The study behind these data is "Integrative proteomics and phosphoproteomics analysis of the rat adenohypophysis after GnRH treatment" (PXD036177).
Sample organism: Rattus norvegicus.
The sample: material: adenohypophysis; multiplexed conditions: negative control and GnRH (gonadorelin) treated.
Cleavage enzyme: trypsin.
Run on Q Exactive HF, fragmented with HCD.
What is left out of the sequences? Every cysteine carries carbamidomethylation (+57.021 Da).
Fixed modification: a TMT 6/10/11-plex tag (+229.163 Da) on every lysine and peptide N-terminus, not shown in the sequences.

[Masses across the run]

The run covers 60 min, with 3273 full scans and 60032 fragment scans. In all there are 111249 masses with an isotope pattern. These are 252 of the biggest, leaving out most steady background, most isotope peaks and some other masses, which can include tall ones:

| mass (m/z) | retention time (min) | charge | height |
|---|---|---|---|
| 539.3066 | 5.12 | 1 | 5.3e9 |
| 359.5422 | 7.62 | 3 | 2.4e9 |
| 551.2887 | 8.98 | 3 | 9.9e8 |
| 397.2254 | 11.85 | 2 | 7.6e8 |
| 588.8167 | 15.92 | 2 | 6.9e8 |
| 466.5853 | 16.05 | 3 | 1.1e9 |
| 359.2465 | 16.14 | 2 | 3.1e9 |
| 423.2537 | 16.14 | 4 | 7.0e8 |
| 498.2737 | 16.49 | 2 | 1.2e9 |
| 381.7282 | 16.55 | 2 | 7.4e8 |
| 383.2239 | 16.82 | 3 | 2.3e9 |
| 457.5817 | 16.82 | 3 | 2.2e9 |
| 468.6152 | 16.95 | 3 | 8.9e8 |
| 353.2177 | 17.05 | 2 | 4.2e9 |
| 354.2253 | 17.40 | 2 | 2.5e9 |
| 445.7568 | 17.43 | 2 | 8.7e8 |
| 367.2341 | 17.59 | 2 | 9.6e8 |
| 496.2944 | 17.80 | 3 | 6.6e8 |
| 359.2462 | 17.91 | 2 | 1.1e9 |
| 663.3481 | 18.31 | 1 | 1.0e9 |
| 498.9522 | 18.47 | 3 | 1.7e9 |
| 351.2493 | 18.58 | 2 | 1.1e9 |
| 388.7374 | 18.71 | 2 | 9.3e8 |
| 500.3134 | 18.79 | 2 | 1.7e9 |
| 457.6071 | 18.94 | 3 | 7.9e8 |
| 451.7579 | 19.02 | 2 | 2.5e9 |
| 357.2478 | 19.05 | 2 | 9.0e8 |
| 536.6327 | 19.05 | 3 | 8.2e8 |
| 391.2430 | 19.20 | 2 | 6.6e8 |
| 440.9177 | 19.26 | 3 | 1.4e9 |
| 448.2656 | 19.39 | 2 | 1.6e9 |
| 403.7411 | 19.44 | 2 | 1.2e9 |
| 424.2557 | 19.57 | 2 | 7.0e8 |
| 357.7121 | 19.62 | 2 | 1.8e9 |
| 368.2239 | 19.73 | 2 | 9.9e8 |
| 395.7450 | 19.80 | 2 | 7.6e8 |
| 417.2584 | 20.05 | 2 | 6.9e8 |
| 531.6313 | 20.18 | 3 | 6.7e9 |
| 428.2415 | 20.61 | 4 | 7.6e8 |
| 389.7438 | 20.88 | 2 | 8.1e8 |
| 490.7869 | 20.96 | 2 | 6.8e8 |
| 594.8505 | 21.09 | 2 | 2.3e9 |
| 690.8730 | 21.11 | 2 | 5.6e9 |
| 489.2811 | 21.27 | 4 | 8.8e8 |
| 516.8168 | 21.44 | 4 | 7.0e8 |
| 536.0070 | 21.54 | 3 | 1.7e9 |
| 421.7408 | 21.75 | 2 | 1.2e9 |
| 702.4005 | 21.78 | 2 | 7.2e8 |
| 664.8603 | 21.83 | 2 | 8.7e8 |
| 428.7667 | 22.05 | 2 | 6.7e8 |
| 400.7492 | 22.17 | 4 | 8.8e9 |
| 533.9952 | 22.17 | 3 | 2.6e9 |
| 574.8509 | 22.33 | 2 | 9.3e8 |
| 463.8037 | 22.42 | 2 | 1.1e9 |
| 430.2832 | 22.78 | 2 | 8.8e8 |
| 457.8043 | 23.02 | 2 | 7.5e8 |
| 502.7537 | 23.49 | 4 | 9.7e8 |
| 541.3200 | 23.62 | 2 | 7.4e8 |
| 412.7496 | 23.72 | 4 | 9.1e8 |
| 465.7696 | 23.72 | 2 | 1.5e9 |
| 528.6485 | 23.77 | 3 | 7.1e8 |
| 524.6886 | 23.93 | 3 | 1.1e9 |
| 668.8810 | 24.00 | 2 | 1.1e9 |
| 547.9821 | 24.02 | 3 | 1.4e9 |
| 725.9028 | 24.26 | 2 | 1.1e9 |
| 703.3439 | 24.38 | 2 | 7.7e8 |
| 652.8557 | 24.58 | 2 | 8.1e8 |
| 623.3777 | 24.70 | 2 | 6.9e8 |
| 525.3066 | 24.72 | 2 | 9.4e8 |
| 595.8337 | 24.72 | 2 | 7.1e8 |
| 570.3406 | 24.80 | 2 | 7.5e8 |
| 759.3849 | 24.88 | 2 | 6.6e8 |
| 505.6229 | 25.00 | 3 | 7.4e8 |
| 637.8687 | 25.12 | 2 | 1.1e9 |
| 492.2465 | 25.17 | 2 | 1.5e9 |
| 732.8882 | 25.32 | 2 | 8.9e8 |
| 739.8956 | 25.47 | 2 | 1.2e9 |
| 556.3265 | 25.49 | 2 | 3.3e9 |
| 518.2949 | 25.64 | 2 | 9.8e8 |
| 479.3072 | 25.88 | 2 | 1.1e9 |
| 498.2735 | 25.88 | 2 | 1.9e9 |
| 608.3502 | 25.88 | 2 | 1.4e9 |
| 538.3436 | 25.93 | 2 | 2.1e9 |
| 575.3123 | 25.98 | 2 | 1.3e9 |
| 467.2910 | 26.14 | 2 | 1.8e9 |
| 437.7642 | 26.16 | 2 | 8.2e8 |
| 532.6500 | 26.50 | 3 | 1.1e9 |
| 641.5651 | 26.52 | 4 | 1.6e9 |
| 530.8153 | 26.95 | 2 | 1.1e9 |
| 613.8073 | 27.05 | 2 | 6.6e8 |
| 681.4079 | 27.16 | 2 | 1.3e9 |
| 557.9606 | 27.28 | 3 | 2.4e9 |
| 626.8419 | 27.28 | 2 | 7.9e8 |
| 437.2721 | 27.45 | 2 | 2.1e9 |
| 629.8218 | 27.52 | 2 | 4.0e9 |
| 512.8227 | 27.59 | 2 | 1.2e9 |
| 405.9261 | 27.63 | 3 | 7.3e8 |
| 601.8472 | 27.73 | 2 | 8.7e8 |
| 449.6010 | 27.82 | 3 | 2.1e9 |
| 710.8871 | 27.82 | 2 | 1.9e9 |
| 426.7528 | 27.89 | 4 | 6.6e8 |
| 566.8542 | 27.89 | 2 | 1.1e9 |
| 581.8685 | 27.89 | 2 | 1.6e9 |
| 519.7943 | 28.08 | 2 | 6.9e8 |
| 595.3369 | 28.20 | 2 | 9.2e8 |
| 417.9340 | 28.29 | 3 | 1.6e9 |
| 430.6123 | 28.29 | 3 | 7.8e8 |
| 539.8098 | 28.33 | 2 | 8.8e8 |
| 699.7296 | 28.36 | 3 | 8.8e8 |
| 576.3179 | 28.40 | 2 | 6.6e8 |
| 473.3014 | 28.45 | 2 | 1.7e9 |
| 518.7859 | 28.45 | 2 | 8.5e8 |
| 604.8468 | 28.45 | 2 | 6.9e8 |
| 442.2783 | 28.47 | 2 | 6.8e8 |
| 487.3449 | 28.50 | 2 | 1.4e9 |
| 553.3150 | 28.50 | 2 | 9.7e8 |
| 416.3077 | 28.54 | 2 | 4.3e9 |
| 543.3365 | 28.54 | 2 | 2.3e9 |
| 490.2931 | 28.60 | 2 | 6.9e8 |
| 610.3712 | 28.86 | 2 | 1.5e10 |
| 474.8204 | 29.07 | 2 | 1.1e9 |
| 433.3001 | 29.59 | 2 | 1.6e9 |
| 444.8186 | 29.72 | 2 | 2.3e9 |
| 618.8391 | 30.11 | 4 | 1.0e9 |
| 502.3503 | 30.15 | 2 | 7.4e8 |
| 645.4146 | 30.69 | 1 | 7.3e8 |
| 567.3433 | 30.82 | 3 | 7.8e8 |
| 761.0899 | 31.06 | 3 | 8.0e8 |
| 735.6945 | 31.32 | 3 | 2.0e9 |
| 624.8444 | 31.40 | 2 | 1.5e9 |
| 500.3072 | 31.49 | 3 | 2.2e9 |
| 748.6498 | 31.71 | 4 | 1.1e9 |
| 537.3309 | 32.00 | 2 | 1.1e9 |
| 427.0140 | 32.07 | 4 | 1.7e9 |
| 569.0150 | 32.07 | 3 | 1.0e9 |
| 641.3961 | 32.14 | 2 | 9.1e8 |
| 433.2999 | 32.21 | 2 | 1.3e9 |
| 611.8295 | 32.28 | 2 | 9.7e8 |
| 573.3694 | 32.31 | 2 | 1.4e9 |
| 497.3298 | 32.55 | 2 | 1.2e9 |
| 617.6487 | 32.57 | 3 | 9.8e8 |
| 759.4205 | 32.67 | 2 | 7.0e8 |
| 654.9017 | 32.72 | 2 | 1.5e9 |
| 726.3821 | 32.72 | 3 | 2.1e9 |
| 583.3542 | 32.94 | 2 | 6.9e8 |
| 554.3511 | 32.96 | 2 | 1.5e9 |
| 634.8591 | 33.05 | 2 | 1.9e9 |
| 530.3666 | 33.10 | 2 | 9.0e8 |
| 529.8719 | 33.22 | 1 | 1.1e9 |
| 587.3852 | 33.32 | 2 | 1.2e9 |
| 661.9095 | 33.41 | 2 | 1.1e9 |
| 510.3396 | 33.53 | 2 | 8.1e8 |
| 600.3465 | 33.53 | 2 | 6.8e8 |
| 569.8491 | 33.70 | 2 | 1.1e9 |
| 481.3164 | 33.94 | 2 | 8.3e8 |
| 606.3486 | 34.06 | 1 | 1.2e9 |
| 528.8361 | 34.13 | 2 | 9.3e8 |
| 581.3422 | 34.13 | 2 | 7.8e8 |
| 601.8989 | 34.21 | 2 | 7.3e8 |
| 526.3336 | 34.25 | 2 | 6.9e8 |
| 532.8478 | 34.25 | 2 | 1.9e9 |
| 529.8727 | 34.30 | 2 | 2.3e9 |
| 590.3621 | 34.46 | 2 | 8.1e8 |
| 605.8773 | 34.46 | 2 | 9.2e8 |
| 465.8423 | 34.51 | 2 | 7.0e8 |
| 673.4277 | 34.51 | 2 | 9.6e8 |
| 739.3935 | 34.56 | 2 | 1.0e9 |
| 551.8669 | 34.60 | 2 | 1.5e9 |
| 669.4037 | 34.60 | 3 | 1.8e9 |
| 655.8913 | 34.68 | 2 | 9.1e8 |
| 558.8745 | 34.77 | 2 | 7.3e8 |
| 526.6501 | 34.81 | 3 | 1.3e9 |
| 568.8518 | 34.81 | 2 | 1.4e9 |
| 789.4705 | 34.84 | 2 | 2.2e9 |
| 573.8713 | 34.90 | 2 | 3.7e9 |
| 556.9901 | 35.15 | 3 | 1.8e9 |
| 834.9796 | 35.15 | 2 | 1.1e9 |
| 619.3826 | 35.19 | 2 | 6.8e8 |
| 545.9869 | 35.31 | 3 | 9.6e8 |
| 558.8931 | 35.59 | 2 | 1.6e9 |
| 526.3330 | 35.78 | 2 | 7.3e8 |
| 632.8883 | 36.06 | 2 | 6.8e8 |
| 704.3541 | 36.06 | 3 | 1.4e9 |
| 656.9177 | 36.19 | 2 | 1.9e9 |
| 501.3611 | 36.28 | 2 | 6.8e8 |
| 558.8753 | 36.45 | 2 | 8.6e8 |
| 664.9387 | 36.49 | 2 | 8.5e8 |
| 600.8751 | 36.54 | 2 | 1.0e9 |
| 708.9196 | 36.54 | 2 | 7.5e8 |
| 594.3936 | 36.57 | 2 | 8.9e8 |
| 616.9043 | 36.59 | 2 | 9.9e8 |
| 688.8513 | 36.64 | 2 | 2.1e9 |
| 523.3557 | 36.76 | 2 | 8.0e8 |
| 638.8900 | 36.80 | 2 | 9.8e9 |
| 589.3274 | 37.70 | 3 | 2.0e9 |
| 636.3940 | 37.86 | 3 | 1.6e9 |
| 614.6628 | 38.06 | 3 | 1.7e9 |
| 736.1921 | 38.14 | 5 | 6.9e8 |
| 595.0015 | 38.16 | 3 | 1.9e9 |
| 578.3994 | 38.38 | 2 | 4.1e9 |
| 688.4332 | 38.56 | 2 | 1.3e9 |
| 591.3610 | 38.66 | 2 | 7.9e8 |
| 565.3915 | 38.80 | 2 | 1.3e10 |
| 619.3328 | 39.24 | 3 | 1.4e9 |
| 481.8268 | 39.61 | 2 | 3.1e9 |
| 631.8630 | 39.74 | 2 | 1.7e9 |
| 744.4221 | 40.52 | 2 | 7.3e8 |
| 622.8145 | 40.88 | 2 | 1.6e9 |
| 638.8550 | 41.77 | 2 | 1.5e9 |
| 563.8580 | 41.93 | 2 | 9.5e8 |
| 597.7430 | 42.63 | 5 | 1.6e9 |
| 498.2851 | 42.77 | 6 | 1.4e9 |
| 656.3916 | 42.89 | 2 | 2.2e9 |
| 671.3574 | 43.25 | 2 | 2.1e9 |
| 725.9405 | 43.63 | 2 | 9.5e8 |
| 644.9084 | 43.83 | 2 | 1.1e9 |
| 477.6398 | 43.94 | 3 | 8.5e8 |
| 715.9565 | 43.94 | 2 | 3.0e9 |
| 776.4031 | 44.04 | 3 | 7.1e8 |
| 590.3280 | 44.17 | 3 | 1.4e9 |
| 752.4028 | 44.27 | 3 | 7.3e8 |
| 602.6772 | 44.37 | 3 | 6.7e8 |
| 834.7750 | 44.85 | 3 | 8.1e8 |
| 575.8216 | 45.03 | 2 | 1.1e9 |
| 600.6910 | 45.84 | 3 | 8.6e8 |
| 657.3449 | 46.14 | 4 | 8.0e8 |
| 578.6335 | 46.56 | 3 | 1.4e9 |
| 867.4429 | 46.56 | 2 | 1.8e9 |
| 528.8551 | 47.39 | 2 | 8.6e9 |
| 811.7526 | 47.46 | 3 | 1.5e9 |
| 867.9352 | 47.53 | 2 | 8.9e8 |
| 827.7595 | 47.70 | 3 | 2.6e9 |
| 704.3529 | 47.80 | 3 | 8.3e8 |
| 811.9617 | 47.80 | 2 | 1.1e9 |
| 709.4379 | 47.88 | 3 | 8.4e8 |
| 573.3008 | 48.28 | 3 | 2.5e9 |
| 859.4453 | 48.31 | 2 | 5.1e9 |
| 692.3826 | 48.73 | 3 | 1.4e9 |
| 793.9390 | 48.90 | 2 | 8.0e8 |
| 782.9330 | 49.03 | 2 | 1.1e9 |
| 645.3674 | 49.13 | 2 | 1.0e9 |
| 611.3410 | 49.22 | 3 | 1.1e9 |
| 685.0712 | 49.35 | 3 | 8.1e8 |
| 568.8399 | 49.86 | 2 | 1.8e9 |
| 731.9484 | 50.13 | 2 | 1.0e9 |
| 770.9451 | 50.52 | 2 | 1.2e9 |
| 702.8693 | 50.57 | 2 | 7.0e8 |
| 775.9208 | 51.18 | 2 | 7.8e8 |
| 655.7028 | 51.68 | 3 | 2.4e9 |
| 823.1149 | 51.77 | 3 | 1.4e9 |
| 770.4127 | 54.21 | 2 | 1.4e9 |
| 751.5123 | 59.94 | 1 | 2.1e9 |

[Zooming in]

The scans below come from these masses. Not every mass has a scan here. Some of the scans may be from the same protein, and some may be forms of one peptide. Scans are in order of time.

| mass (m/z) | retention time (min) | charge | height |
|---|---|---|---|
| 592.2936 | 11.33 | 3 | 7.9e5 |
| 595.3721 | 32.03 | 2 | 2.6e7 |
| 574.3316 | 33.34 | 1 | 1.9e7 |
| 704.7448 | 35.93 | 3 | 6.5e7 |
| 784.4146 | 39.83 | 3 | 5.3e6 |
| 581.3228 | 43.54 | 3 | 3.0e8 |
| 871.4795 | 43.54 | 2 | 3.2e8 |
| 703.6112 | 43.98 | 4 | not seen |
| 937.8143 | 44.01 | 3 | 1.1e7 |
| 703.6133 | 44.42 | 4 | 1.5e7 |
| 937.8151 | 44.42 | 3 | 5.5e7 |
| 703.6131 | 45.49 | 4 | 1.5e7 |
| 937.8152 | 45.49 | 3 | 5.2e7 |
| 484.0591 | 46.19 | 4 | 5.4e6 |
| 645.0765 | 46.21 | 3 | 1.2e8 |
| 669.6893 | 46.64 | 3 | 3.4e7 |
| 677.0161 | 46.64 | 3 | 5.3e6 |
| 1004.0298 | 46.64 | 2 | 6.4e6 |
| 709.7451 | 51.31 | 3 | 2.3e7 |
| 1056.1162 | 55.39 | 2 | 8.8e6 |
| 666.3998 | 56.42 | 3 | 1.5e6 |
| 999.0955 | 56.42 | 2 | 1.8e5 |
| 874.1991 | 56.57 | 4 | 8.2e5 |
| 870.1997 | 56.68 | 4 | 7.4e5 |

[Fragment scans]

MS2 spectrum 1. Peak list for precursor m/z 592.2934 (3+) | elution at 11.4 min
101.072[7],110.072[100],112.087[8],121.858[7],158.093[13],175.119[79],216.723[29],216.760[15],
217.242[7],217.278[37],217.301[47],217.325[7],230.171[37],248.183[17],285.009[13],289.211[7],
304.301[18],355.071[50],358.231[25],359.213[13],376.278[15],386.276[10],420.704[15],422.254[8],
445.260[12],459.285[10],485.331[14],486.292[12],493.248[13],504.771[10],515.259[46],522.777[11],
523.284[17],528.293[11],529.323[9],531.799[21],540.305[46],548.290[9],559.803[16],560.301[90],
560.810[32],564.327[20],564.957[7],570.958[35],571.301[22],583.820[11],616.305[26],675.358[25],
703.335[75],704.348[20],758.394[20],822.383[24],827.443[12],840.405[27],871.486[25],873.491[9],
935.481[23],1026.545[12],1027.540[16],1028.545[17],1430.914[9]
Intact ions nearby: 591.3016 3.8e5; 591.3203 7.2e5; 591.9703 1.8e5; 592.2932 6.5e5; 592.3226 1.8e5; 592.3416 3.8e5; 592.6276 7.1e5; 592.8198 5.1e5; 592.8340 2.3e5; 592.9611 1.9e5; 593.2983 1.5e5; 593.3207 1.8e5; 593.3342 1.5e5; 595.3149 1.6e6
Assigned peaks: immonium Q at 101.072; immonium H at 110.072; immonium R-NH3 at 112.087; y1-NH3 at 158.093; y1 at 175.119; cleaved tag at 230.171; a1 at 289.211; y8²⁺ at 420.704; b2 at 445.260; y5 at 515.259; b3-H2O at 528.293; precursor-CH4SO³⁺ at 570.958; y6 at 616.305; b4 at 675.358; y7 at 703.335; b5-CH4SO at 758.394; b5 at 822.383; y8 at 840.405; b6 at 935.481
Best match: SQTEM(ox)LHSTPAGDR (98%)
Source protein: Transmembrane protein 41B (Tmem41b, Q5FVN2)

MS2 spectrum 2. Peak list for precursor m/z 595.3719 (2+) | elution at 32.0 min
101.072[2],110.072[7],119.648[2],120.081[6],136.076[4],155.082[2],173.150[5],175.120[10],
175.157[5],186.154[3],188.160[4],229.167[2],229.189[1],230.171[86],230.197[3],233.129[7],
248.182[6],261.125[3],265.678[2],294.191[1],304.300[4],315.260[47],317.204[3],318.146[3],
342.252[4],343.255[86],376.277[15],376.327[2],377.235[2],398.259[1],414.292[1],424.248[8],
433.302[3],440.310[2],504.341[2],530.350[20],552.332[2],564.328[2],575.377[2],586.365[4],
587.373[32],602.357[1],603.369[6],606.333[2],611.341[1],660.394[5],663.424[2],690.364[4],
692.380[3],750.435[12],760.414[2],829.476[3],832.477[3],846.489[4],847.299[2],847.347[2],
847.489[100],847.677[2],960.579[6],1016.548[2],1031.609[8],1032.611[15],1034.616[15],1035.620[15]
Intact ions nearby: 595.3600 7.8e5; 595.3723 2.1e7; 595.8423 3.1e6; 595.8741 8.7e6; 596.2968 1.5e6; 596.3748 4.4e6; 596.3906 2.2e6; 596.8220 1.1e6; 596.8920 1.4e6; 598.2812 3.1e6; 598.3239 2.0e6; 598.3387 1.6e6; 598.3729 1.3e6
Assigned peaks: immonium Y at 136.076; GP internal at 155.082; cleaved tag at 230.171; PY-CO internal at 233.129; PY internal at 261.125; y4²⁺ at 294.191; a1 at 315.260; PYG internal at 318.146; b1 at 343.255; y1 at 376.277; y6²⁺ at 424.248; y2 at 433.302; b2 at 440.310; y3 at 530.350; a3 at 575.377; precursor-H2O²⁺ at 586.365; y4 at 587.373; b3 at 603.369; b4 at 660.394; y5 at 750.435; y6 at 847.489
Best match: LPYGPGK (99%)
Source protein: Secretogranin-2 (Scg2, P10362)

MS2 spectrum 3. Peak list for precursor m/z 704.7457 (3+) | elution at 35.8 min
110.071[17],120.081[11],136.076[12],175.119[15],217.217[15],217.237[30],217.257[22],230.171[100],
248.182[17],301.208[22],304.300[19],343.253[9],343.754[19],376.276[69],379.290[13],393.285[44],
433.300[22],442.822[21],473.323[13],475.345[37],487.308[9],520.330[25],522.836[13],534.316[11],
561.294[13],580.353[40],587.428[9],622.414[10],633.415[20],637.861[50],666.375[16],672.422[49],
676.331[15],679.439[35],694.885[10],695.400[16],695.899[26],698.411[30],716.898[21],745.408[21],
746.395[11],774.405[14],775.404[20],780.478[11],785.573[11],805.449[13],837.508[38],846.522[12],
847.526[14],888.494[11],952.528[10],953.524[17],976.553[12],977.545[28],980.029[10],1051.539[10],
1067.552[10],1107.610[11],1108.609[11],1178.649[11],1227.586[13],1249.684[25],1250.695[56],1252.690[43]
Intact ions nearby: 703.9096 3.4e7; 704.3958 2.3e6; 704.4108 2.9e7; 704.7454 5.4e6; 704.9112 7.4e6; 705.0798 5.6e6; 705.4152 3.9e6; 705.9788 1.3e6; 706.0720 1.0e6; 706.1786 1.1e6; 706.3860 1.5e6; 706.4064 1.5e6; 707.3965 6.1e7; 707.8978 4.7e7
Assigned peaks: no assignments
Best match: no confident match
A peptide near this m/z would explain some peaks: AMENVLSGK (2+), giving y1 at 376.276; y2 at 433.300; y3 at 520.330; b3 at 561.294; y4 at 633.415; b5 at 774.405; y6 at 846.522

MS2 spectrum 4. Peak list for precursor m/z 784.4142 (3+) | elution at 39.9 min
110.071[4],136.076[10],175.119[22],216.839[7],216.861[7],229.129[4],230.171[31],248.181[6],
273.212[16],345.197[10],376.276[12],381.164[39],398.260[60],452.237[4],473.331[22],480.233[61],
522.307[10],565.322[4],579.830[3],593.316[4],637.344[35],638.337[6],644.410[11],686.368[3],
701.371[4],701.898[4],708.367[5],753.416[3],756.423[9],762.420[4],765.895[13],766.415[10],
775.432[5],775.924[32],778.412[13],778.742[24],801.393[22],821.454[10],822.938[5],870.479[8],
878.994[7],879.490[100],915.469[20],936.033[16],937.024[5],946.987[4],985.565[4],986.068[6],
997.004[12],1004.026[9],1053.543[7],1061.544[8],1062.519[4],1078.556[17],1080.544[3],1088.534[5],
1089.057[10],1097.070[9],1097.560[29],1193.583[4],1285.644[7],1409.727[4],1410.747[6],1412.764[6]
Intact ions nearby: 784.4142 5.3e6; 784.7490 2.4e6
Assigned peaks: immonium Y at 136.076; y1 at 175.119; y2-NH3 at 229.129; cleaved tag at 230.171; b1 at 345.197; y4 at 522.307; b6²⁺ at 579.830; b7²⁺ at 637.344; b4 at 686.368; b8²⁺ at 701.371; y6 at 708.367; b9²⁺ at 765.895; y11²⁺ at 775.924; precursor-H2O³⁺ at 778.412; precursor-NH3³⁺ at 778.742; b5 at 801.393; y7 at 821.454; b12²⁺ at 915.469; b13²⁺ at 997.004; y15²⁺ at 1004.026; b14²⁺ at 1053.543; y9 at 1078.556; b15-NH3²⁺ at 1080.544; b15²⁺ at 1089.057; y10 at 1193.583
Best match: DNLNDKDQELGEYLAR (99%)
Source protein: Secretogranin-2 (Scg2, P10362)

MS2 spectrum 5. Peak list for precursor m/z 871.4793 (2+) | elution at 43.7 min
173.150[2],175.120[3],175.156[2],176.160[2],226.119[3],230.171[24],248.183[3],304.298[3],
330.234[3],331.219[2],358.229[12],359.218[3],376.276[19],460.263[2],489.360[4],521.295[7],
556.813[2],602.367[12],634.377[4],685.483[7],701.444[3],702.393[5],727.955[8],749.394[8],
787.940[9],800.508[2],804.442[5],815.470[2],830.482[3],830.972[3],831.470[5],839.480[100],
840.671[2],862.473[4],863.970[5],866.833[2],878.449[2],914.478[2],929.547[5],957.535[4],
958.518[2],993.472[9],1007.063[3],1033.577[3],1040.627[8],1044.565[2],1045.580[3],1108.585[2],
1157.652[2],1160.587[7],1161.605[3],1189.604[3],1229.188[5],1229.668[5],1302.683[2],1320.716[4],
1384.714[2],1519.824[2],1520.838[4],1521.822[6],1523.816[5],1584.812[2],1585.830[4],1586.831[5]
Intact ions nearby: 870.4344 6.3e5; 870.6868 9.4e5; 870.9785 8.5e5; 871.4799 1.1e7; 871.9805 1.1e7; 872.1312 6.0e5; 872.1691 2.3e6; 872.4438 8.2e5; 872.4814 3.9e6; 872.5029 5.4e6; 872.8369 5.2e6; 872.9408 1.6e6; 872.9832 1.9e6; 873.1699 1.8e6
Assigned peaks: cleaved tag at 230.171; a1 at 330.234; b1 at 358.229; y1 at 376.276; y2 at 489.360; b2 at 521.295; b3 at 634.377; y4-CH4SO at 685.483; b4 at 749.394; y5-CH4SO at 800.508; precursor-CH4SO²⁺ at 839.480; precursor-H2O²⁺ at 862.473; b5 at 878.449; y6-CH4SO at 929.547; b6 at 993.472; y7 at 1108.585; b9-CH4SO at 1302.683; y9 at 1384.714
Best match: QYLDEDM(ox)LLK (99%)
Source protein: Secretogranin-2 (Scg2, P10362)

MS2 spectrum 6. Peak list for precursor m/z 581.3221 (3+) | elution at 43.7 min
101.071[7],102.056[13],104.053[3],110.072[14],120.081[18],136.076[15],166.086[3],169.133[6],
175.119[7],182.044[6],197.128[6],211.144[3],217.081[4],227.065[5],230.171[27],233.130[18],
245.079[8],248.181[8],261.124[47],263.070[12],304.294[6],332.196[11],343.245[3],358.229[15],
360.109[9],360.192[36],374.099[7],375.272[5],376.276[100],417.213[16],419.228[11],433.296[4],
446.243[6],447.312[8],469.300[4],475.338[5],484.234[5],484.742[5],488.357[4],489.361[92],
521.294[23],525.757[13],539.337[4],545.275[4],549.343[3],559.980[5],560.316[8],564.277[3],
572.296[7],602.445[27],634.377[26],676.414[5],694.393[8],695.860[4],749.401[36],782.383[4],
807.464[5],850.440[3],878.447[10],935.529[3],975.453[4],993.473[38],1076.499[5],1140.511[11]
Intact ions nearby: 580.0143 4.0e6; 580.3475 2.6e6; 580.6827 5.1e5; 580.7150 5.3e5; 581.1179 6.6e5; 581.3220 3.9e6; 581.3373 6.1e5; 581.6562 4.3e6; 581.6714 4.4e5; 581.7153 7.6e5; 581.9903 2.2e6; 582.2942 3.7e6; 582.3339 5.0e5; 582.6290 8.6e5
The same neutral mass as scan 5, at another charge and at about the same time. The peaks in common include that scan's b1, b2, b3, b4, b5, b6, y1 and y2.
Assigned peaks: immonium Q at 101.071; immonium E at 102.056; immonium M at 104.053; immonium Y at 136.076; DE-CO internal at 217.081; DE-H2O internal at 227.065; cleaved tag at 230.171; DE internal at 245.079; DM(ox) internal at 263.070; b1 at 358.229; y1 at 376.276; y2 at 489.361; b2 at 521.294; y3 at 602.445; b3 at 634.377; b4 at 749.401; b5 at 878.447; b6 at 993.473; b7 at 1140.511
Best match: QYLDEDM(ox)LLK (99%)
Source protein: Secretogranin-2 (Scg2, P10362)

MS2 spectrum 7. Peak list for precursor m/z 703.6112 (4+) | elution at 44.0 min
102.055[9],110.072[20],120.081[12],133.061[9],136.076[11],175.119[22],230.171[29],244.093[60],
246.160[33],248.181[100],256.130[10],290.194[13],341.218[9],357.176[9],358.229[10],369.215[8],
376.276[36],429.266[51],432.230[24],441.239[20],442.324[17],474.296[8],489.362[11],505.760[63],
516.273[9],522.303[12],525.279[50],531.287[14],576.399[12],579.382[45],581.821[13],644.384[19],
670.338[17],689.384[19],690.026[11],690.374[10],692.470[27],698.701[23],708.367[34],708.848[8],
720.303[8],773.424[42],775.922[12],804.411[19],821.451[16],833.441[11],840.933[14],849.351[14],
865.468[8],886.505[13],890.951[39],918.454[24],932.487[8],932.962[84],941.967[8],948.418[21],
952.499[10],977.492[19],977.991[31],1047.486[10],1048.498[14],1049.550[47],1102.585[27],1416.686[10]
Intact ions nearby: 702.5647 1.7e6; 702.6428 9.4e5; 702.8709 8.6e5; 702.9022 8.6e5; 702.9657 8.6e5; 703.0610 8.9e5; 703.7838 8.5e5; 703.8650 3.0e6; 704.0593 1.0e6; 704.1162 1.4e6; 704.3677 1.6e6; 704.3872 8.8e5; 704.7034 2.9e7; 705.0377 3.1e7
Against scan 4, this peptide measures about 460.19 Da heavier. The peaks in common include that scan's y1, y4, y6, y7 and y11²⁺.
Assigned peaks: immonium E at 102.055; immonium Y at 136.076; y1 at 175.119; cleaved tag at 230.171; b1 at 358.229; b2 at 429.266; y4 at 522.303; b4 at 689.384; y6 at 708.367; y11²⁺ at 775.922; b5 at 804.411; y7 at 821.451; y12²⁺ at 833.441; y13²⁺ at 890.951; b6 at 918.454; y8-H2O at 932.487
Best match: QAPYDNLN(deam)DKDQELGEYLAR (98%)
Source protein: Secretogranin-2 (Scg2, P10362)

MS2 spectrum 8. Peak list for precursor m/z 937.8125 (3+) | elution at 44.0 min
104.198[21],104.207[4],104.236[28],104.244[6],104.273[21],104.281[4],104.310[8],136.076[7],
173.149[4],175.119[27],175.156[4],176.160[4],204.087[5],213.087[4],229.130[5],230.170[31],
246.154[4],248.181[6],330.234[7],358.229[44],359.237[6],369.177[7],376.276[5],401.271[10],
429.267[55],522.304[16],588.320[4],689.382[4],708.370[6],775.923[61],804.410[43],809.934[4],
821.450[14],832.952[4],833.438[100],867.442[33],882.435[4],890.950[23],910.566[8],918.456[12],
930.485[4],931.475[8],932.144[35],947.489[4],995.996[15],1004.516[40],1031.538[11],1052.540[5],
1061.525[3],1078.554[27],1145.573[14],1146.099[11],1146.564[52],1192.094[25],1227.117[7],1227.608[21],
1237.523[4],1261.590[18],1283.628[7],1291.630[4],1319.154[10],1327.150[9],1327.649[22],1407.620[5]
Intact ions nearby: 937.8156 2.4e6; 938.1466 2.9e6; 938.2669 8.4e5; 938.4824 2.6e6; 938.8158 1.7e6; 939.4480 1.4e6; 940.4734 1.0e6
The same neutral mass as scan 7, at another charge and at about the same time. Recurring here: scan 7's b6, y1, y4, y6, y7, y11²⁺, y12²⁺ and y13²⁺.
Assigned peaks: immonium Y at 136.076; y1 at 175.119; y2-NH3 at 229.130; cleaved tag at 230.170; y2 at 246.154; a1 at 330.234; b1 at 358.229; y3 at 359.237; a2 at 401.271; b2 at 429.267; y4 at 522.304; N(deam)DK internal at 588.320; b4 at 689.382; y6 at 708.370; y11²⁺ at 775.923; b5 at 804.410; b10²⁺ at 809.934; y7 at 821.450; y12²⁺ at 833.438; b11²⁺ at 867.442; y13-NH3²⁺ at 882.435; y13²⁺ at 890.950; b6 at 918.456; b12²⁺ at 931.475; precursor-NH3³⁺ at 932.144; y14²⁺ at 947.489; b13²⁺ at 995.996; y15²⁺ at 1004.516; b7 at 1031.538; b14²⁺ at 1052.540; y9-NH3 at 1061.525; y9 at 1078.554; b16²⁺ at 1145.573; b8 at 1146.564; y18²⁺ at 1192.094; y19²⁺ at 1227.608; b9 at 1261.590; b18²⁺ at 1283.628; b19²⁺ at 1319.154
Best match: QAPYDNLN(deam)DKDQELGEYLAR (99%)
Source protein: Secretogranin-2 (Scg2, P10362)

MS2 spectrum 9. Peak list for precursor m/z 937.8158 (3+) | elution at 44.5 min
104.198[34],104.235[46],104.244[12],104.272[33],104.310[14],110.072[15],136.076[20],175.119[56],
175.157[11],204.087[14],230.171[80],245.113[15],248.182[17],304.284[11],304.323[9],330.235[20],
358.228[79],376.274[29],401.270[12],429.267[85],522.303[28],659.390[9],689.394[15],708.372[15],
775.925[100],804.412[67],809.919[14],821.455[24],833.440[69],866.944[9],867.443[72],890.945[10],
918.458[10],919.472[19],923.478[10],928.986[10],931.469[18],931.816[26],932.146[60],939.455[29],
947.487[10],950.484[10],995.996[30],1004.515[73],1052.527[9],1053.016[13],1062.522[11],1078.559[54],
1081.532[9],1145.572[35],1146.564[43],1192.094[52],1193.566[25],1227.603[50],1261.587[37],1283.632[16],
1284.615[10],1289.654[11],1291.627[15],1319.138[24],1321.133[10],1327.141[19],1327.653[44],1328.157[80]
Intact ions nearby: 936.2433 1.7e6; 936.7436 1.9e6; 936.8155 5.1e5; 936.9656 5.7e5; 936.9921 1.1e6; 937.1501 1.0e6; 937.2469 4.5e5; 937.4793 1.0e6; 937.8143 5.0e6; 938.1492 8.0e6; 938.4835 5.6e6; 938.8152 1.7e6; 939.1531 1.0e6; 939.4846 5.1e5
The same neutral mass as scan 7, at another charge. Shared peaks include scan 7's b6, y1, y4, y6, y7, y11²⁺, y12²⁺ and y13²⁺.
Assigned peaks: immonium Y at 136.076; y1 at 175.119; cleaved tag at 230.171; a1 at 330.235; b1 at 358.228; a2 at 401.270; b2 at 429.267; y4 at 522.303; b4 at 689.394; y6 at 708.372; y11²⁺ at 775.925; b5 at 804.412; b10²⁺ at 809.919; y7 at 821.455; y12²⁺ at 833.440; b11²⁺ at 867.443; y13²⁺ at 890.945; b6 at 918.458; b12²⁺ at 931.469; precursor-H2O³⁺ at 931.816; precursor-NH3³⁺ at 932.146; y14²⁺ at 947.487; y8 at 950.484; b13²⁺ at 995.996; y15²⁺ at 1004.515; b14²⁺ at 1052.527; y16-H2O²⁺ at 1053.016; y9 at 1078.559; b16²⁺ at 1145.572; b8 at 1146.564; y18²⁺ at 1192.094; y10 at 1193.566; y19²⁺ at 1227.603; b9 at 1261.587; b18²⁺ at 1283.632; b19²⁺ at 1319.138
Best match: QAPYDNLN(deam)DKDQELGEYLAR (99%)
Source protein: Secretogranin-2 (Scg2, P10362)

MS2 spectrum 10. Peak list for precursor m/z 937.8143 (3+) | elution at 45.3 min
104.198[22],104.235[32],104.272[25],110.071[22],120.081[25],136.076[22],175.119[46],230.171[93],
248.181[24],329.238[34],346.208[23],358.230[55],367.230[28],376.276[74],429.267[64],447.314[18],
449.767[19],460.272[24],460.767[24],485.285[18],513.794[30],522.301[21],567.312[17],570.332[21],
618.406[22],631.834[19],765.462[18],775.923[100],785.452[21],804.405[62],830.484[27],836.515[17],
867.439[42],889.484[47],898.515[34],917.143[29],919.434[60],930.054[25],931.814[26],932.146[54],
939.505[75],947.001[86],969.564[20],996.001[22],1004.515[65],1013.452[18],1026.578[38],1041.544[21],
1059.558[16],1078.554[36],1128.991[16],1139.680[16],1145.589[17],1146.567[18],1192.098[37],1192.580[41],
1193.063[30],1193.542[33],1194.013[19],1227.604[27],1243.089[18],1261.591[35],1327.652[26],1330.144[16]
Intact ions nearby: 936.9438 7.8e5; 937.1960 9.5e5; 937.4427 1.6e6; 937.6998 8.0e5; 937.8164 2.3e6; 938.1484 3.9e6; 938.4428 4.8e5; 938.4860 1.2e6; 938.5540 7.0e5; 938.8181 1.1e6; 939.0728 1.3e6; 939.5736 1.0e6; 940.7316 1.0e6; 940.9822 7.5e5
The same precursor as scan 9. A modification may sit on another residue here, which would move the fragments between the two sites. The peaks in common include scan 9's b11²⁺, b13²⁺, y1, y4, y9, y11²⁺, y15²⁺ and y19²⁺.
Assigned peaks: immonium Y at 136.076; y1 at 175.119; cleaved tag at 230.171; b1 at 358.230; b2 at 429.267; y4 at 522.301; y11²⁺ at 775.923; b5 at 804.405; b11²⁺ at 867.439; b6 at 919.434; precursor-H2O³⁺ at 931.814; precursor-NH3³⁺ at 932.146; y14²⁺ at 947.001; b13²⁺ at 996.001; y15²⁺ at 1004.515; y9 at 1078.554; b8 at 1146.567; y19²⁺ at 1227.604; b9 at 1261.591
Best match: QAPYDN(deam)LNDKDQELGEYLAR (98%)
Source protein: Secretogranin-2 (Scg2, P10362)

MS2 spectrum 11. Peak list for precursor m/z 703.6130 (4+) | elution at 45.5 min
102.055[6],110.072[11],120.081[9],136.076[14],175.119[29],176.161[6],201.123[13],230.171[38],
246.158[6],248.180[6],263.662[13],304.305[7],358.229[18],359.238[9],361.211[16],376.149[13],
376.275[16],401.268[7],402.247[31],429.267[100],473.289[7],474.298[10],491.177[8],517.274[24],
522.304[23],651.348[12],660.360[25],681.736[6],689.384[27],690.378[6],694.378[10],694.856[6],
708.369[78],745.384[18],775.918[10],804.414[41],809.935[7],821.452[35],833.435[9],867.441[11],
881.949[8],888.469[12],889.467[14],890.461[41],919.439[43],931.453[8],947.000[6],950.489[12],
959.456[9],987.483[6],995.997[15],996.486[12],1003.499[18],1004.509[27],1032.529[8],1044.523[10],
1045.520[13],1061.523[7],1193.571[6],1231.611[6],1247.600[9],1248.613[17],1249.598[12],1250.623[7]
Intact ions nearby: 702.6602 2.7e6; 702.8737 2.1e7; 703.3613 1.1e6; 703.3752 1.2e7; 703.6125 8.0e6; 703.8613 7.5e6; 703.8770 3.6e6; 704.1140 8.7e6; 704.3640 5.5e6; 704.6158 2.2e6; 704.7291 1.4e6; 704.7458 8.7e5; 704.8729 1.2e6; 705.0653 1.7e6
The same neutral mass as scan 10, at another charge and at about the same time. Shared peaks include scan 10's b6, b11²⁺, b13²⁺, y1, y4, y11²⁺, y14²⁺ and y15²⁺.
Assigned peaks: immonium E at 102.055; immonium Y at 136.076; y1 at 175.119; cleaved tag at 230.171; y2 at 246.158; b1 at 358.229; y3 at 359.238; PYD internal at 376.149; a2 at 401.268; b2 at 429.267; PYDN(deam) internal at 491.177; y4 at 522.304; y5 at 651.348; b4 at 689.384; y6 at 708.369; y11²⁺ at 775.918; b5 at 804.414; b10²⁺ at 809.935; y7 at 821.452; y12²⁺ at 833.435; b11²⁺ at 867.441; y13-NH3²⁺ at 881.949; y13²⁺ at 890.461; b6 at 919.439; y14²⁺ at 947.000; y8 at 950.489; b13-NH3²⁺ at 987.483; b13²⁺ at 995.997; y15²⁺ at 1004.509; b7 at 1032.529; y9-NH3 at 1061.523; y10 at 1193.571
Best match: QAPYDN(deam)LNDKDQELGEYLAR (99%)
Source protein: Secretogranin-2 (Scg2, P10362)

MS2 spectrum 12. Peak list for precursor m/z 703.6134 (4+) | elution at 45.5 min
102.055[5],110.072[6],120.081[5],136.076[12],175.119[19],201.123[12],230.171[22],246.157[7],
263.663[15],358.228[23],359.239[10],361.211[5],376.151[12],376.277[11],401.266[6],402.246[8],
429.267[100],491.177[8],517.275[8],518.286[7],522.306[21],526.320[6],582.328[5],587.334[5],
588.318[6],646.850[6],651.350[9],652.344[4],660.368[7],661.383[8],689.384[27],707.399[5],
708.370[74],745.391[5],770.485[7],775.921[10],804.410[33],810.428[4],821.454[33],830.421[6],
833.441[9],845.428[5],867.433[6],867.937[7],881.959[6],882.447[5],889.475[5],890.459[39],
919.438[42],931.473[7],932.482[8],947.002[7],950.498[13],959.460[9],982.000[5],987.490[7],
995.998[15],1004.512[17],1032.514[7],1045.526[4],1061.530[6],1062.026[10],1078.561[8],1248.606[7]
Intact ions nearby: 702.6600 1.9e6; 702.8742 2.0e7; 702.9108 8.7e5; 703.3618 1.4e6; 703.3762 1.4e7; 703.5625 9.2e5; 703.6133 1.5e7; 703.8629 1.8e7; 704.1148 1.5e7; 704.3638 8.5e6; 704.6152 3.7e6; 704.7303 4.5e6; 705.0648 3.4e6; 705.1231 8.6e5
Same neutral mass as scan 9, at another charge. A modification may sit on another residue here, which would move the fragments between the two sites. Shared peaks include scan 9's y4, y6, y7, y8, y9, y11²⁺, y12²⁺ and y15²⁺.
Assigned peaks: immonium E at 102.055; immonium Y at 136.076; y1 at 175.119; cleaved tag at 230.171; y2 at 246.157; b1 at 358.228; y3 at 359.239; PYD internal at 376.151; b2 at 429.267; PYDN(deam) internal at 491.177; y4 at 522.306; b3 at 526.320; NDK internal at 587.334; DKD internal at 588.318; y5 at 651.350; b4 at 689.384; y6 at 708.370; y11²⁺ at 775.921; b5 at 804.410; y7 at 821.454; y12²⁺ at 833.441; b11²⁺ at 867.433; b11²⁺ M+1 at 867.937; y13²⁺ at 890.459; b6 at 919.438; b12²⁺ at 931.473; y8-H2O at 932.482; y14²⁺ at 947.002; y8 at 950.498; b13-NH3²⁺ at 987.490; b13²⁺ at 995.998; y15²⁺ at 1004.512; b7 at 1032.514; y9-NH3 at 1061.530; y16²⁺ at 1062.026; y9 at 1078.561
Best match: QAPYDN(deam)LNDKDQELGEYLAR (99%)
Source protein: Secretogranin-2 (Scg2, P10362)

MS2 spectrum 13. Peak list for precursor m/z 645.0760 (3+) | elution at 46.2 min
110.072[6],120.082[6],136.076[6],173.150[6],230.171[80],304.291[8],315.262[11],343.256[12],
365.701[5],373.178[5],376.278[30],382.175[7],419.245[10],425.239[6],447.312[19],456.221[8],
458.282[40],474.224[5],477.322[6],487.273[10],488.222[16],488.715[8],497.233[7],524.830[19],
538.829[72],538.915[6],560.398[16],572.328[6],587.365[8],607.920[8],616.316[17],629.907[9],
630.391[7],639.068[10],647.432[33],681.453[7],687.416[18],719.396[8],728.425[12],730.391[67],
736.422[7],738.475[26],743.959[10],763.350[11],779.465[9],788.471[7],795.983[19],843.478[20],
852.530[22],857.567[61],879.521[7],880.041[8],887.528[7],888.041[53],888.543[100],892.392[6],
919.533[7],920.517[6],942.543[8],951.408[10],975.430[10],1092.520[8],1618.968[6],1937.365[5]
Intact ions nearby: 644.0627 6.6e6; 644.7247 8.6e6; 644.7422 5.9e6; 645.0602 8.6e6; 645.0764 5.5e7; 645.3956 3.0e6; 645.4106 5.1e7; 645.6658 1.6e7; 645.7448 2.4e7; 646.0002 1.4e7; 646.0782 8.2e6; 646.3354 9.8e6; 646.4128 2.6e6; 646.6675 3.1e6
Assigned peaks: immonium F at 120.082; cleaved tag at 230.171; a1 at 315.262; b1 at 343.256; y1 at 376.278; y2 at 447.312; b2 at 458.282; b5²⁺ at 538.829; y3 at 560.398; b3 at 572.328; b6²⁺ at 587.365; y7²⁺ at 607.920; precursor-H2O³⁺ at 639.068; y4 at 647.432; y8²⁺ at 681.453; b8²⁺ at 687.416; b4 at 719.396; y9²⁺ at 738.475; b9²⁺ at 743.959; y10²⁺ at 795.983; y6 at 857.567
Best match: IDNFKPLSLAK (99%)
Source protein: Transmembrane protein 43 (Tmem43, Q5XIP9)

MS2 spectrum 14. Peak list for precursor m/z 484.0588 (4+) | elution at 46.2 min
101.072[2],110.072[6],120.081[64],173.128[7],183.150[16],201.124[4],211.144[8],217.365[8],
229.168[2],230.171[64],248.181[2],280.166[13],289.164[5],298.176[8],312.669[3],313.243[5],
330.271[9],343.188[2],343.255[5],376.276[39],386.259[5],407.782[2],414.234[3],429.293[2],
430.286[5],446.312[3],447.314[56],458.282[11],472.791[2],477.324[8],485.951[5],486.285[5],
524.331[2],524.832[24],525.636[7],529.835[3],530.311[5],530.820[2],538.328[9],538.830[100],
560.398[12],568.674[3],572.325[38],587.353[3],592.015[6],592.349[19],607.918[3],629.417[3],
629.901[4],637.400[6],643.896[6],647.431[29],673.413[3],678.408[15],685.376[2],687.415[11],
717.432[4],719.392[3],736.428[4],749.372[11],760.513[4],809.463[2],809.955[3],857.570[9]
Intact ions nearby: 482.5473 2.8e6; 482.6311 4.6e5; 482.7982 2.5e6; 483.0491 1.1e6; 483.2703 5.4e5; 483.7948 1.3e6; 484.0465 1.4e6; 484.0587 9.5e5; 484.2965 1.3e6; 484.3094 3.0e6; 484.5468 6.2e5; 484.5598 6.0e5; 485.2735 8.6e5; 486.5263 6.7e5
The same neutral mass as scan 13, in a different charge state and at about the same time. Recurring here: scan 13's b6²⁺, b8²⁺, y1, y2, y3, y4, y6 and y7²⁺.
Assigned peaks: immonium F at 120.081; LS-CO internal at 173.128; PL-CO internal at 183.150; LS internal at 201.124; PL internal at 211.144; cleaved tag at 230.171; PLS-H2O internal at 280.166; PLS internal at 298.176; b1 at 343.255; y1 at 376.276; a2 at 430.286; y2 at 447.314; b2 at 458.282; b5-NH3²⁺ at 530.311; b5²⁺ at 538.830; y3 at 560.398; b3 at 572.325; b6²⁺ at 587.353; y7²⁺ at 607.918; y4-H2O at 629.417; b7²⁺ at 643.896; y4 at 647.431; b8-H2O²⁺ at 678.408; b8²⁺ at 687.415; b4 at 719.392; y5 at 760.513; y6 at 857.570
Best match: IDNFKPLSLAK (99%)
Source protein: Transmembrane protein 43 (Tmem43, Q5XIP9)

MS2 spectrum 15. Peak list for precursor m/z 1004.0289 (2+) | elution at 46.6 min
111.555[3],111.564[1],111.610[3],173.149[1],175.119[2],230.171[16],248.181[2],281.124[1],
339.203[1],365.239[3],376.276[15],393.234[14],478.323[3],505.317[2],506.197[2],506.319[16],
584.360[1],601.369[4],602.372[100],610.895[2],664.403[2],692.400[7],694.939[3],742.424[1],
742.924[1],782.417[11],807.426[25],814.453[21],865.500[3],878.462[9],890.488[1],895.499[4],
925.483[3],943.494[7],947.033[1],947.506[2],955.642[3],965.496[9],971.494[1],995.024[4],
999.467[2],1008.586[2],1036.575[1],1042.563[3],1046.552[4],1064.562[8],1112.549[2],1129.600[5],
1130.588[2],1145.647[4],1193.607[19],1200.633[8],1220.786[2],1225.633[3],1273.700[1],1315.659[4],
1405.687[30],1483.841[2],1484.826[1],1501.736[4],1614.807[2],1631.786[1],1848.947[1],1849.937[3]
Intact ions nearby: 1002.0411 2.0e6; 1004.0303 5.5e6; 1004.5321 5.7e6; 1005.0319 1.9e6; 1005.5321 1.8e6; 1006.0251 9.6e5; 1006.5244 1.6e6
Assigned peaks: cleaved tag at 230.171; a1 at 365.239; y1 at 376.276; b1 at 393.234; a2 at 478.323; y2 at 505.317; b2 at 506.319; y3-H2O at 584.360; y3 at 602.372; a3 at 664.403; b3 at 692.400; b4 at 807.426; y5 at 814.453; b5 at 878.462; y6-H2O at 925.483; y6 at 943.494; b6 at 965.496; precursor-H2O²⁺ at 995.024; a7 at 1036.575; y7 at 1042.563; b7-H2O at 1046.552; b7 at 1064.562; y8 at 1129.600; b8 at 1193.607; y9 at 1200.633; y10 at 1315.659; b10 at 1405.687; y11 at 1501.736; b12 at 1631.786
Best match: YLWDASVEPDPEK (99%)
Source protein: NADH dehydrogenase [ubiquinone] 1 beta subcomplex subunit 7 (Ndufb7, D3ZLT1)

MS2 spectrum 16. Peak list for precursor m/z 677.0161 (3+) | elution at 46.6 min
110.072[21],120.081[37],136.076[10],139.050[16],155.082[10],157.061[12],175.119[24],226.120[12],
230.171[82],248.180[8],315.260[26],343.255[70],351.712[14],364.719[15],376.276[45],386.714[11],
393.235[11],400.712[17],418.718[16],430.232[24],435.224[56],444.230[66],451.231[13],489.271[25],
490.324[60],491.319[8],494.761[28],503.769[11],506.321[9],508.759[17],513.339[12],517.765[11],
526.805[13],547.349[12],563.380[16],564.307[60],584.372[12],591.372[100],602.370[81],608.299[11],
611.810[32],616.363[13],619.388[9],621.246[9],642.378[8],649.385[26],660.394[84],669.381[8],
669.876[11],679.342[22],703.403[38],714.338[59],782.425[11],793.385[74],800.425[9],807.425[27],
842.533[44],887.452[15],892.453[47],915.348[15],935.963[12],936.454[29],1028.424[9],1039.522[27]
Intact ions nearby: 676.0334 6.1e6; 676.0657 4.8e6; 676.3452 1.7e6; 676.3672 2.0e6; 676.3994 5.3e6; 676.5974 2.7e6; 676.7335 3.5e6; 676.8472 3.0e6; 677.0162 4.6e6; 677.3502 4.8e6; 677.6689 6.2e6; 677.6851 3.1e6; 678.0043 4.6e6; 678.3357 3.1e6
Assigned peaks: immonium Y at 136.076; cleaved tag at 230.171; y1 at 376.276; b1 at 393.235; b2 at 506.321; y3 at 602.370; y9²⁺ at 611.810; b4 at 807.425
Best match: YLWDASVEPDPEK with a sodium ion in place of a proton (+21.982 Da); the site is not settled (25%)
Source protein: NADH dehydrogenase [ubiquinone] 1 beta subcomplex subunit 7 (Ndufb7, D3ZLT1), if the peptide is right

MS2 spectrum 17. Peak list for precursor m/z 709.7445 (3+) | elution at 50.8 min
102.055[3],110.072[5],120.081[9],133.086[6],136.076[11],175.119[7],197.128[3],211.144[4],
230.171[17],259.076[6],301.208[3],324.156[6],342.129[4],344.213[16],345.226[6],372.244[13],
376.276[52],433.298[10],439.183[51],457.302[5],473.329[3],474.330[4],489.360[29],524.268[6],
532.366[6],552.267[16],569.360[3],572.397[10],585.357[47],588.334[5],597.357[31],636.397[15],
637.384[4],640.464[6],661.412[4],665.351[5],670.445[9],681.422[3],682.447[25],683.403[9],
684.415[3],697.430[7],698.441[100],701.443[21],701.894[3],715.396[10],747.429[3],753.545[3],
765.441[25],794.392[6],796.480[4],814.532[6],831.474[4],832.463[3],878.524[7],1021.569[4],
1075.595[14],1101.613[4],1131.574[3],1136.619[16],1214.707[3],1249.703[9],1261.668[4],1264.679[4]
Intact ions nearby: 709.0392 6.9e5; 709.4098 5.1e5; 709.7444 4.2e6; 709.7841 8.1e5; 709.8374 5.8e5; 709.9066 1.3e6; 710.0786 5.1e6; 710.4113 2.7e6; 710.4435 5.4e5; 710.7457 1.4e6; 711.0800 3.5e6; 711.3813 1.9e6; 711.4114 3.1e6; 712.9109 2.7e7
Assigned peaks: immonium E at 102.055; IP internal at 211.144; cleaved tag at 230.171; PPE internal at 324.156; PED internal at 342.129; b1 at 344.213; y1 at 376.276; PPED internal at 439.183; b2 at 457.302; y2 at 489.360; PPEDL internal at 552.267; y3-CH4SO at 572.397; b3 at 585.357; y3 at 636.397; PPEDLI internal at 665.351; a4 at 670.445; b4-NH3 at 681.422; b4 at 698.441; y4-CH4SO at 701.443; y10²⁺ at 715.396; y4-H2O at 747.429; y4 at 765.441; y5 at 878.524; b8 at 1136.619; b9 at 1249.703
Best match: NLQIPPEDLIEM(ox)LK (99%)
Source protein: Secretogranin-2 (Scg2, P10362)

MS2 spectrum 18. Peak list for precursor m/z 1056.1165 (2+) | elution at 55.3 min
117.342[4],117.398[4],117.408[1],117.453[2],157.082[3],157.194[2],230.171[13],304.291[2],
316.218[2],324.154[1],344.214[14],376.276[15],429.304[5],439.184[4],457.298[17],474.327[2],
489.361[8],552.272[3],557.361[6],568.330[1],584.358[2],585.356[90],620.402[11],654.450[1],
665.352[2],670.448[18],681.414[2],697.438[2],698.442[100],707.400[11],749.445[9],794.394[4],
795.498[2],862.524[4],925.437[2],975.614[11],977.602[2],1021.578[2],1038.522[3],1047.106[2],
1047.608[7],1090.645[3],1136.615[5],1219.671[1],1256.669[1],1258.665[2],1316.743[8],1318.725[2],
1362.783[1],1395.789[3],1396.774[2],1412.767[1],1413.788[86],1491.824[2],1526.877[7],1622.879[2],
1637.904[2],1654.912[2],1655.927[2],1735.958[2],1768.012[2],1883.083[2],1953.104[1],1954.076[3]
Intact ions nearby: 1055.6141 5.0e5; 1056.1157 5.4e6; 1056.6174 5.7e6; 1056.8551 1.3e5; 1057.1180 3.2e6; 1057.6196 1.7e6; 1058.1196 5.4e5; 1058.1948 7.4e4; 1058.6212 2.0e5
Against scan 17, the neutral mass is about 15.99 Da lighter. Shared peaks include scan 17's b1, b2, b3, b4, b8, y1 and y2. Moved by the same mass, divided by the ion's charge: that scan's y3 to 620.402, y4 to 749.445, y5 to 862.524, y10²⁺ to 707.400.
Assigned peaks: cleaved tag at 230.171; a1 at 316.218; PPE internal at 324.154; b1 at 344.214; y1 at 376.276; a2 at 429.304; PPED internal at 439.184; b2 at 457.298; y2 at 489.361; a3 at 557.361; b3-NH3 at 568.330; b3 at 585.356; y3 at 620.402; PPEDLI internal at 665.352; a4 at 670.448; b4-NH3 at 681.414; b4 at 698.442; y10²⁺ at 707.400; y4 at 749.445; b5 at 795.498; y5 at 862.524; y6 at 975.614; b7 at 1021.578; precursor-H2O²⁺ at 1047.106; precursor-NH3²⁺ at 1047.608; y7 at 1090.645; b8 at 1136.615; y8 at 1219.671; y9 at 1316.743; b10 at 1362.783; y10-H2O at 1395.789; y10-NH3 at 1396.774; y10 at 1413.788; b11 at 1491.824; y11 at 1526.877; b12 at 1622.879; y12-NH3 at 1637.904; y12 at 1654.912; y12 M+1 at 1655.927; b13 at 1735.958; y13 at 1768.012
Best match: NLQIPPEDLIEMLK (99%)
Source protein: Secretogranin-2 (Scg2, P10362)

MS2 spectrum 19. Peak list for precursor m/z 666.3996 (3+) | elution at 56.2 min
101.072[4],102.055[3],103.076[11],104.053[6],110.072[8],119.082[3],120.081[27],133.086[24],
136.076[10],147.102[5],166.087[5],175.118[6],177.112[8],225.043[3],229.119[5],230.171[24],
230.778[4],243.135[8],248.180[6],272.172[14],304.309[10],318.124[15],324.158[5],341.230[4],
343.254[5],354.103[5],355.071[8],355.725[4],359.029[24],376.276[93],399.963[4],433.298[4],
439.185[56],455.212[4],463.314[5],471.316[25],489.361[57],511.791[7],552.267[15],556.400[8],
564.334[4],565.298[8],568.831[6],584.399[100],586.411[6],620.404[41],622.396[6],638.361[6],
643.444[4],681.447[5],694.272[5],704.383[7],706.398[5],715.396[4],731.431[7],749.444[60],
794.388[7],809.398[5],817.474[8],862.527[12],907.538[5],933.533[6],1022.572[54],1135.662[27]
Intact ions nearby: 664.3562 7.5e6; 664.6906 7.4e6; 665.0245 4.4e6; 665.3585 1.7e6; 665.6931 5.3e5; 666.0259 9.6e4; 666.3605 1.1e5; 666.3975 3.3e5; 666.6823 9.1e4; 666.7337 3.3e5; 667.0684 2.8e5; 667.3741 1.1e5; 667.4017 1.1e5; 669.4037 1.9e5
Compared with scan 18, the neutral mass is about 114.04 Da lighter. Shared peaks include scan 18's y1, y2, y3, y4 and y5. Shifted by that mass: scan 18's b2 to 343.254 (b1 here), b3 to 471.316 (b2 here), b4 to 584.399 (b3 here), b5 to 681.447 (b4 here), b7 to 907.538 (b6 here).
Assigned peaks: immonium Q at 101.072; immonium E at 102.055; immonium M at 104.053; DL internal at 229.119; cleaved tag at 230.171; IE internal at 243.135; PPE internal at 324.158; b1 at 343.254; y1 at 376.276; PPED internal at 439.185; PEDL internal at 455.212; b2 at 471.316; y2 at 489.361; PPEDL internal at 552.267; a3 at 556.400; b3 at 584.399; y3 at 620.404; b4 at 681.447; y4-H2O at 731.431; y4 at 749.444; y5 at 862.527; b6 at 907.538; b7 at 1022.572; b8 at 1135.662
Best match: LQIPPEDLIEMLK (99%)
Source protein: Secretogranin-2 (Scg2, P10362)

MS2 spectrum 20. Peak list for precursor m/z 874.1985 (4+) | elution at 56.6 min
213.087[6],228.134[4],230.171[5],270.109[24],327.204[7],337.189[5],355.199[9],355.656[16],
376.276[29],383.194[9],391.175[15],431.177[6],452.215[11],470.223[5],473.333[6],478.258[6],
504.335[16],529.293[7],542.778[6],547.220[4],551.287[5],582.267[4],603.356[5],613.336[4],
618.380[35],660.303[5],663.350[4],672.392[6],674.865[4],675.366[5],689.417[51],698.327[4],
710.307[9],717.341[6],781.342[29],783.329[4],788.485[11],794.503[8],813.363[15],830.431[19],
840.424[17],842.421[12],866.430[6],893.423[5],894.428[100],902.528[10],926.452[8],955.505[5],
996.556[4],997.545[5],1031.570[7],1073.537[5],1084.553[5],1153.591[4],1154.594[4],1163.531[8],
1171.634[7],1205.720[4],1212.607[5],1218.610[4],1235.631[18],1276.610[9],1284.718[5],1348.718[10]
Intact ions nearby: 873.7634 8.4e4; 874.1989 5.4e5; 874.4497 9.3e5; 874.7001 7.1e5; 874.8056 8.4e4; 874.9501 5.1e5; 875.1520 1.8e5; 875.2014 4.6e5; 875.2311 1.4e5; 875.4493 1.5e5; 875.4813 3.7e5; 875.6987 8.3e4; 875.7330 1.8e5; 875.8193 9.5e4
Assigned peaks: PD internal at 213.087; LN internal at 228.134; cleaved tag at 230.171; PDG internal at 270.109; LNV internal at 327.204; y1 at 376.276; LPDG internal at 383.194; SVED internal at 431.177; PDGLS internal at 470.223; y2 at 504.335; y3 at 618.380; y4-NH3 at 672.392; y10²⁺ at 674.865; y10²⁺ M+1 at 675.366; y4 at 689.417; b4 at 710.307; b5 at 781.342; y5 at 788.485; a6 at 866.430; b6 at 894.428; y6 at 902.528; y7 at 1031.570; b9 at 1163.531; y9-CH4SO at 1171.634; y9-NH3 at 1218.610; y9 at 1235.631; b10 at 1276.610; y10-CH4SO at 1284.718; y10 at 1348.718
Best match: GM(diox)MEALPDGLSVEDILNVLGM(ox)ENVANQK (45%) or GMM(diox)EALPDGLSVEDILNVLGM(ox)ENVANQK (40%)
The site of the modification is ambiguous.
Source protein: Secretogranin-2 (Scg2, P10362)

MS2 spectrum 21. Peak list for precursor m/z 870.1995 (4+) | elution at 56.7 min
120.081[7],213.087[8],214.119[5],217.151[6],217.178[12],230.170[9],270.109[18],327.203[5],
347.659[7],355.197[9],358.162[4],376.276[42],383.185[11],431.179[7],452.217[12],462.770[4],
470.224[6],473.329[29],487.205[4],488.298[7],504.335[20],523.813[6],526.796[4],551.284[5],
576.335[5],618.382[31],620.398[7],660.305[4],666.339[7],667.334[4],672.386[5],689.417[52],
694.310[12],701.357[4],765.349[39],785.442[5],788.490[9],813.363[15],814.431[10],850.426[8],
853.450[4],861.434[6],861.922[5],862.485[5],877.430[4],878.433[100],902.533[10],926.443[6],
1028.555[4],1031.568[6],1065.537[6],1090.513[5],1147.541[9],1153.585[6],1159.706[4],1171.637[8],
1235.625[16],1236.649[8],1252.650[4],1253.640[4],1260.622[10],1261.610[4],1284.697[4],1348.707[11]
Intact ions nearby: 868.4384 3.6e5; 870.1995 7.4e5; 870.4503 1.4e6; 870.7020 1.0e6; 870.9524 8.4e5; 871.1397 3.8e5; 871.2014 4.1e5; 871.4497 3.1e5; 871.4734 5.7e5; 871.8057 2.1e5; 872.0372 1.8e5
Assigned peaks: PD internal at 213.087; NV internal at 214.119; cleaved tag at 230.170; PDG internal at 270.109; LNV internal at 327.203; EDI internal at 358.162; y1 at 376.276; SVED internal at 431.179; PDGLS internal at 470.224; y2 at 504.335; y3 at 618.382; y10-NH3²⁺ at 666.339; y4-NH3 at 672.386; y4 at 689.417; b4 at 694.310; b5 at 765.349; y5 at 788.490; b6-CH4SO at 814.431; b6 at 878.433; y6 at 902.533; y7 at 1031.568; b8 at 1090.513; b9 at 1147.541; y9 at 1235.625; b10 at 1260.622; y10 at 1348.707
Best match: GM(ox)MEALPDGLSVEDILNVLGM(ox)ENVANQK (50%) or GMM(ox)EALPDGLSVEDILNVLGM(ox)ENVANQK (50%)
The site of the modification is ambiguous.
Source protein: Secretogranin-2 (Scg2, P10362)

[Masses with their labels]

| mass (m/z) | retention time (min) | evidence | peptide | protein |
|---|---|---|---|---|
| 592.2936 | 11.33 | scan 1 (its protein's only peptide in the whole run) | SQTEM(ox)LHSTPAGDR | Tmem41b (rests on one peptide) |
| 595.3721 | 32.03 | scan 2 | LPYGPGK | Scg2 |
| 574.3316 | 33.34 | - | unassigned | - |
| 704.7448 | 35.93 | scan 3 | unassigned | - |
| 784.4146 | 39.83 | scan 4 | DNLNDKDQELGEYLAR | Scg2 |
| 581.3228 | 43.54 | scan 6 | QYLDEDM(ox)LLK | Scg2 |
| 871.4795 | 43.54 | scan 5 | QYLDEDM(ox)LLK | Scg2 |
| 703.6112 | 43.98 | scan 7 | QAPYDNLN(deam)DKDQELGEYLAR | Scg2 |
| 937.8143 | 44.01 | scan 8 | QAPYDNLN(deam)DKDQELGEYLAR | Scg2 |
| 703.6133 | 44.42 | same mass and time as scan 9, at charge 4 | QAPYDNLN(deam)DKDQELGEYLAR | Scg2 |
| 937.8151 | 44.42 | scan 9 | QAPYDNLN(deam)DKDQELGEYLAR | Scg2 |
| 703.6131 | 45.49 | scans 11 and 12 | QAPYDN(deam)LNDKDQELGEYLAR | Scg2 |
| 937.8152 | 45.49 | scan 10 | QAPYDN(deam)LNDKDQELGEYLAR | Scg2 |
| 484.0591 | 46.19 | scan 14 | IDNFKPLSLAK | Tmem43 |
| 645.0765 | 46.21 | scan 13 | IDNFKPLSLAK | Tmem43 |
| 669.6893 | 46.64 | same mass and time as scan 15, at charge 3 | YLWDASVEPDPEK | Ndufb7 |
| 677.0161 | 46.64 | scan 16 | YLWDASVEPDPEK + a sodium ion in place of a proton (+21.982 Da) (site open) (only a guess) | Ndufb7, if the peptide is right |
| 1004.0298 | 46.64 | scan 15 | YLWDASVEPDPEK | Ndufb7 |
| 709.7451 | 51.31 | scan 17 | NLQIPPEDLIEM(ox)LK | Scg2 |
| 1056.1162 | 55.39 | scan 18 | NLQIPPEDLIEMLK | Scg2 |
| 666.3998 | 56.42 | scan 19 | LQIPPEDLIEMLK | Scg2 |
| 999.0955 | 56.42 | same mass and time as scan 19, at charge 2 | LQIPPEDLIEMLK | Scg2 |
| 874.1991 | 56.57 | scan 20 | GM(diox)MEALPDGLSVEDILNVLGM(ox)ENVANQK (site uncertain) | Scg2 |
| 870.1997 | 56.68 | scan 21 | GM(ox)MEALPDGLSVEDILNVLGM(ox)ENVANQK (site uncertain) | Scg2 |

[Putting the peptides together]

- Scans 2, 4, 5, 6, 7, 8, 9, 10, 11, 12, 17, 18, 19, 20 and 21: 7 peptides of Secretogranin-2 (Scg2, P10362). These scans cover residues 359-372, 424-451, 468-474, 493-512 and 585-594 of its 619 residues.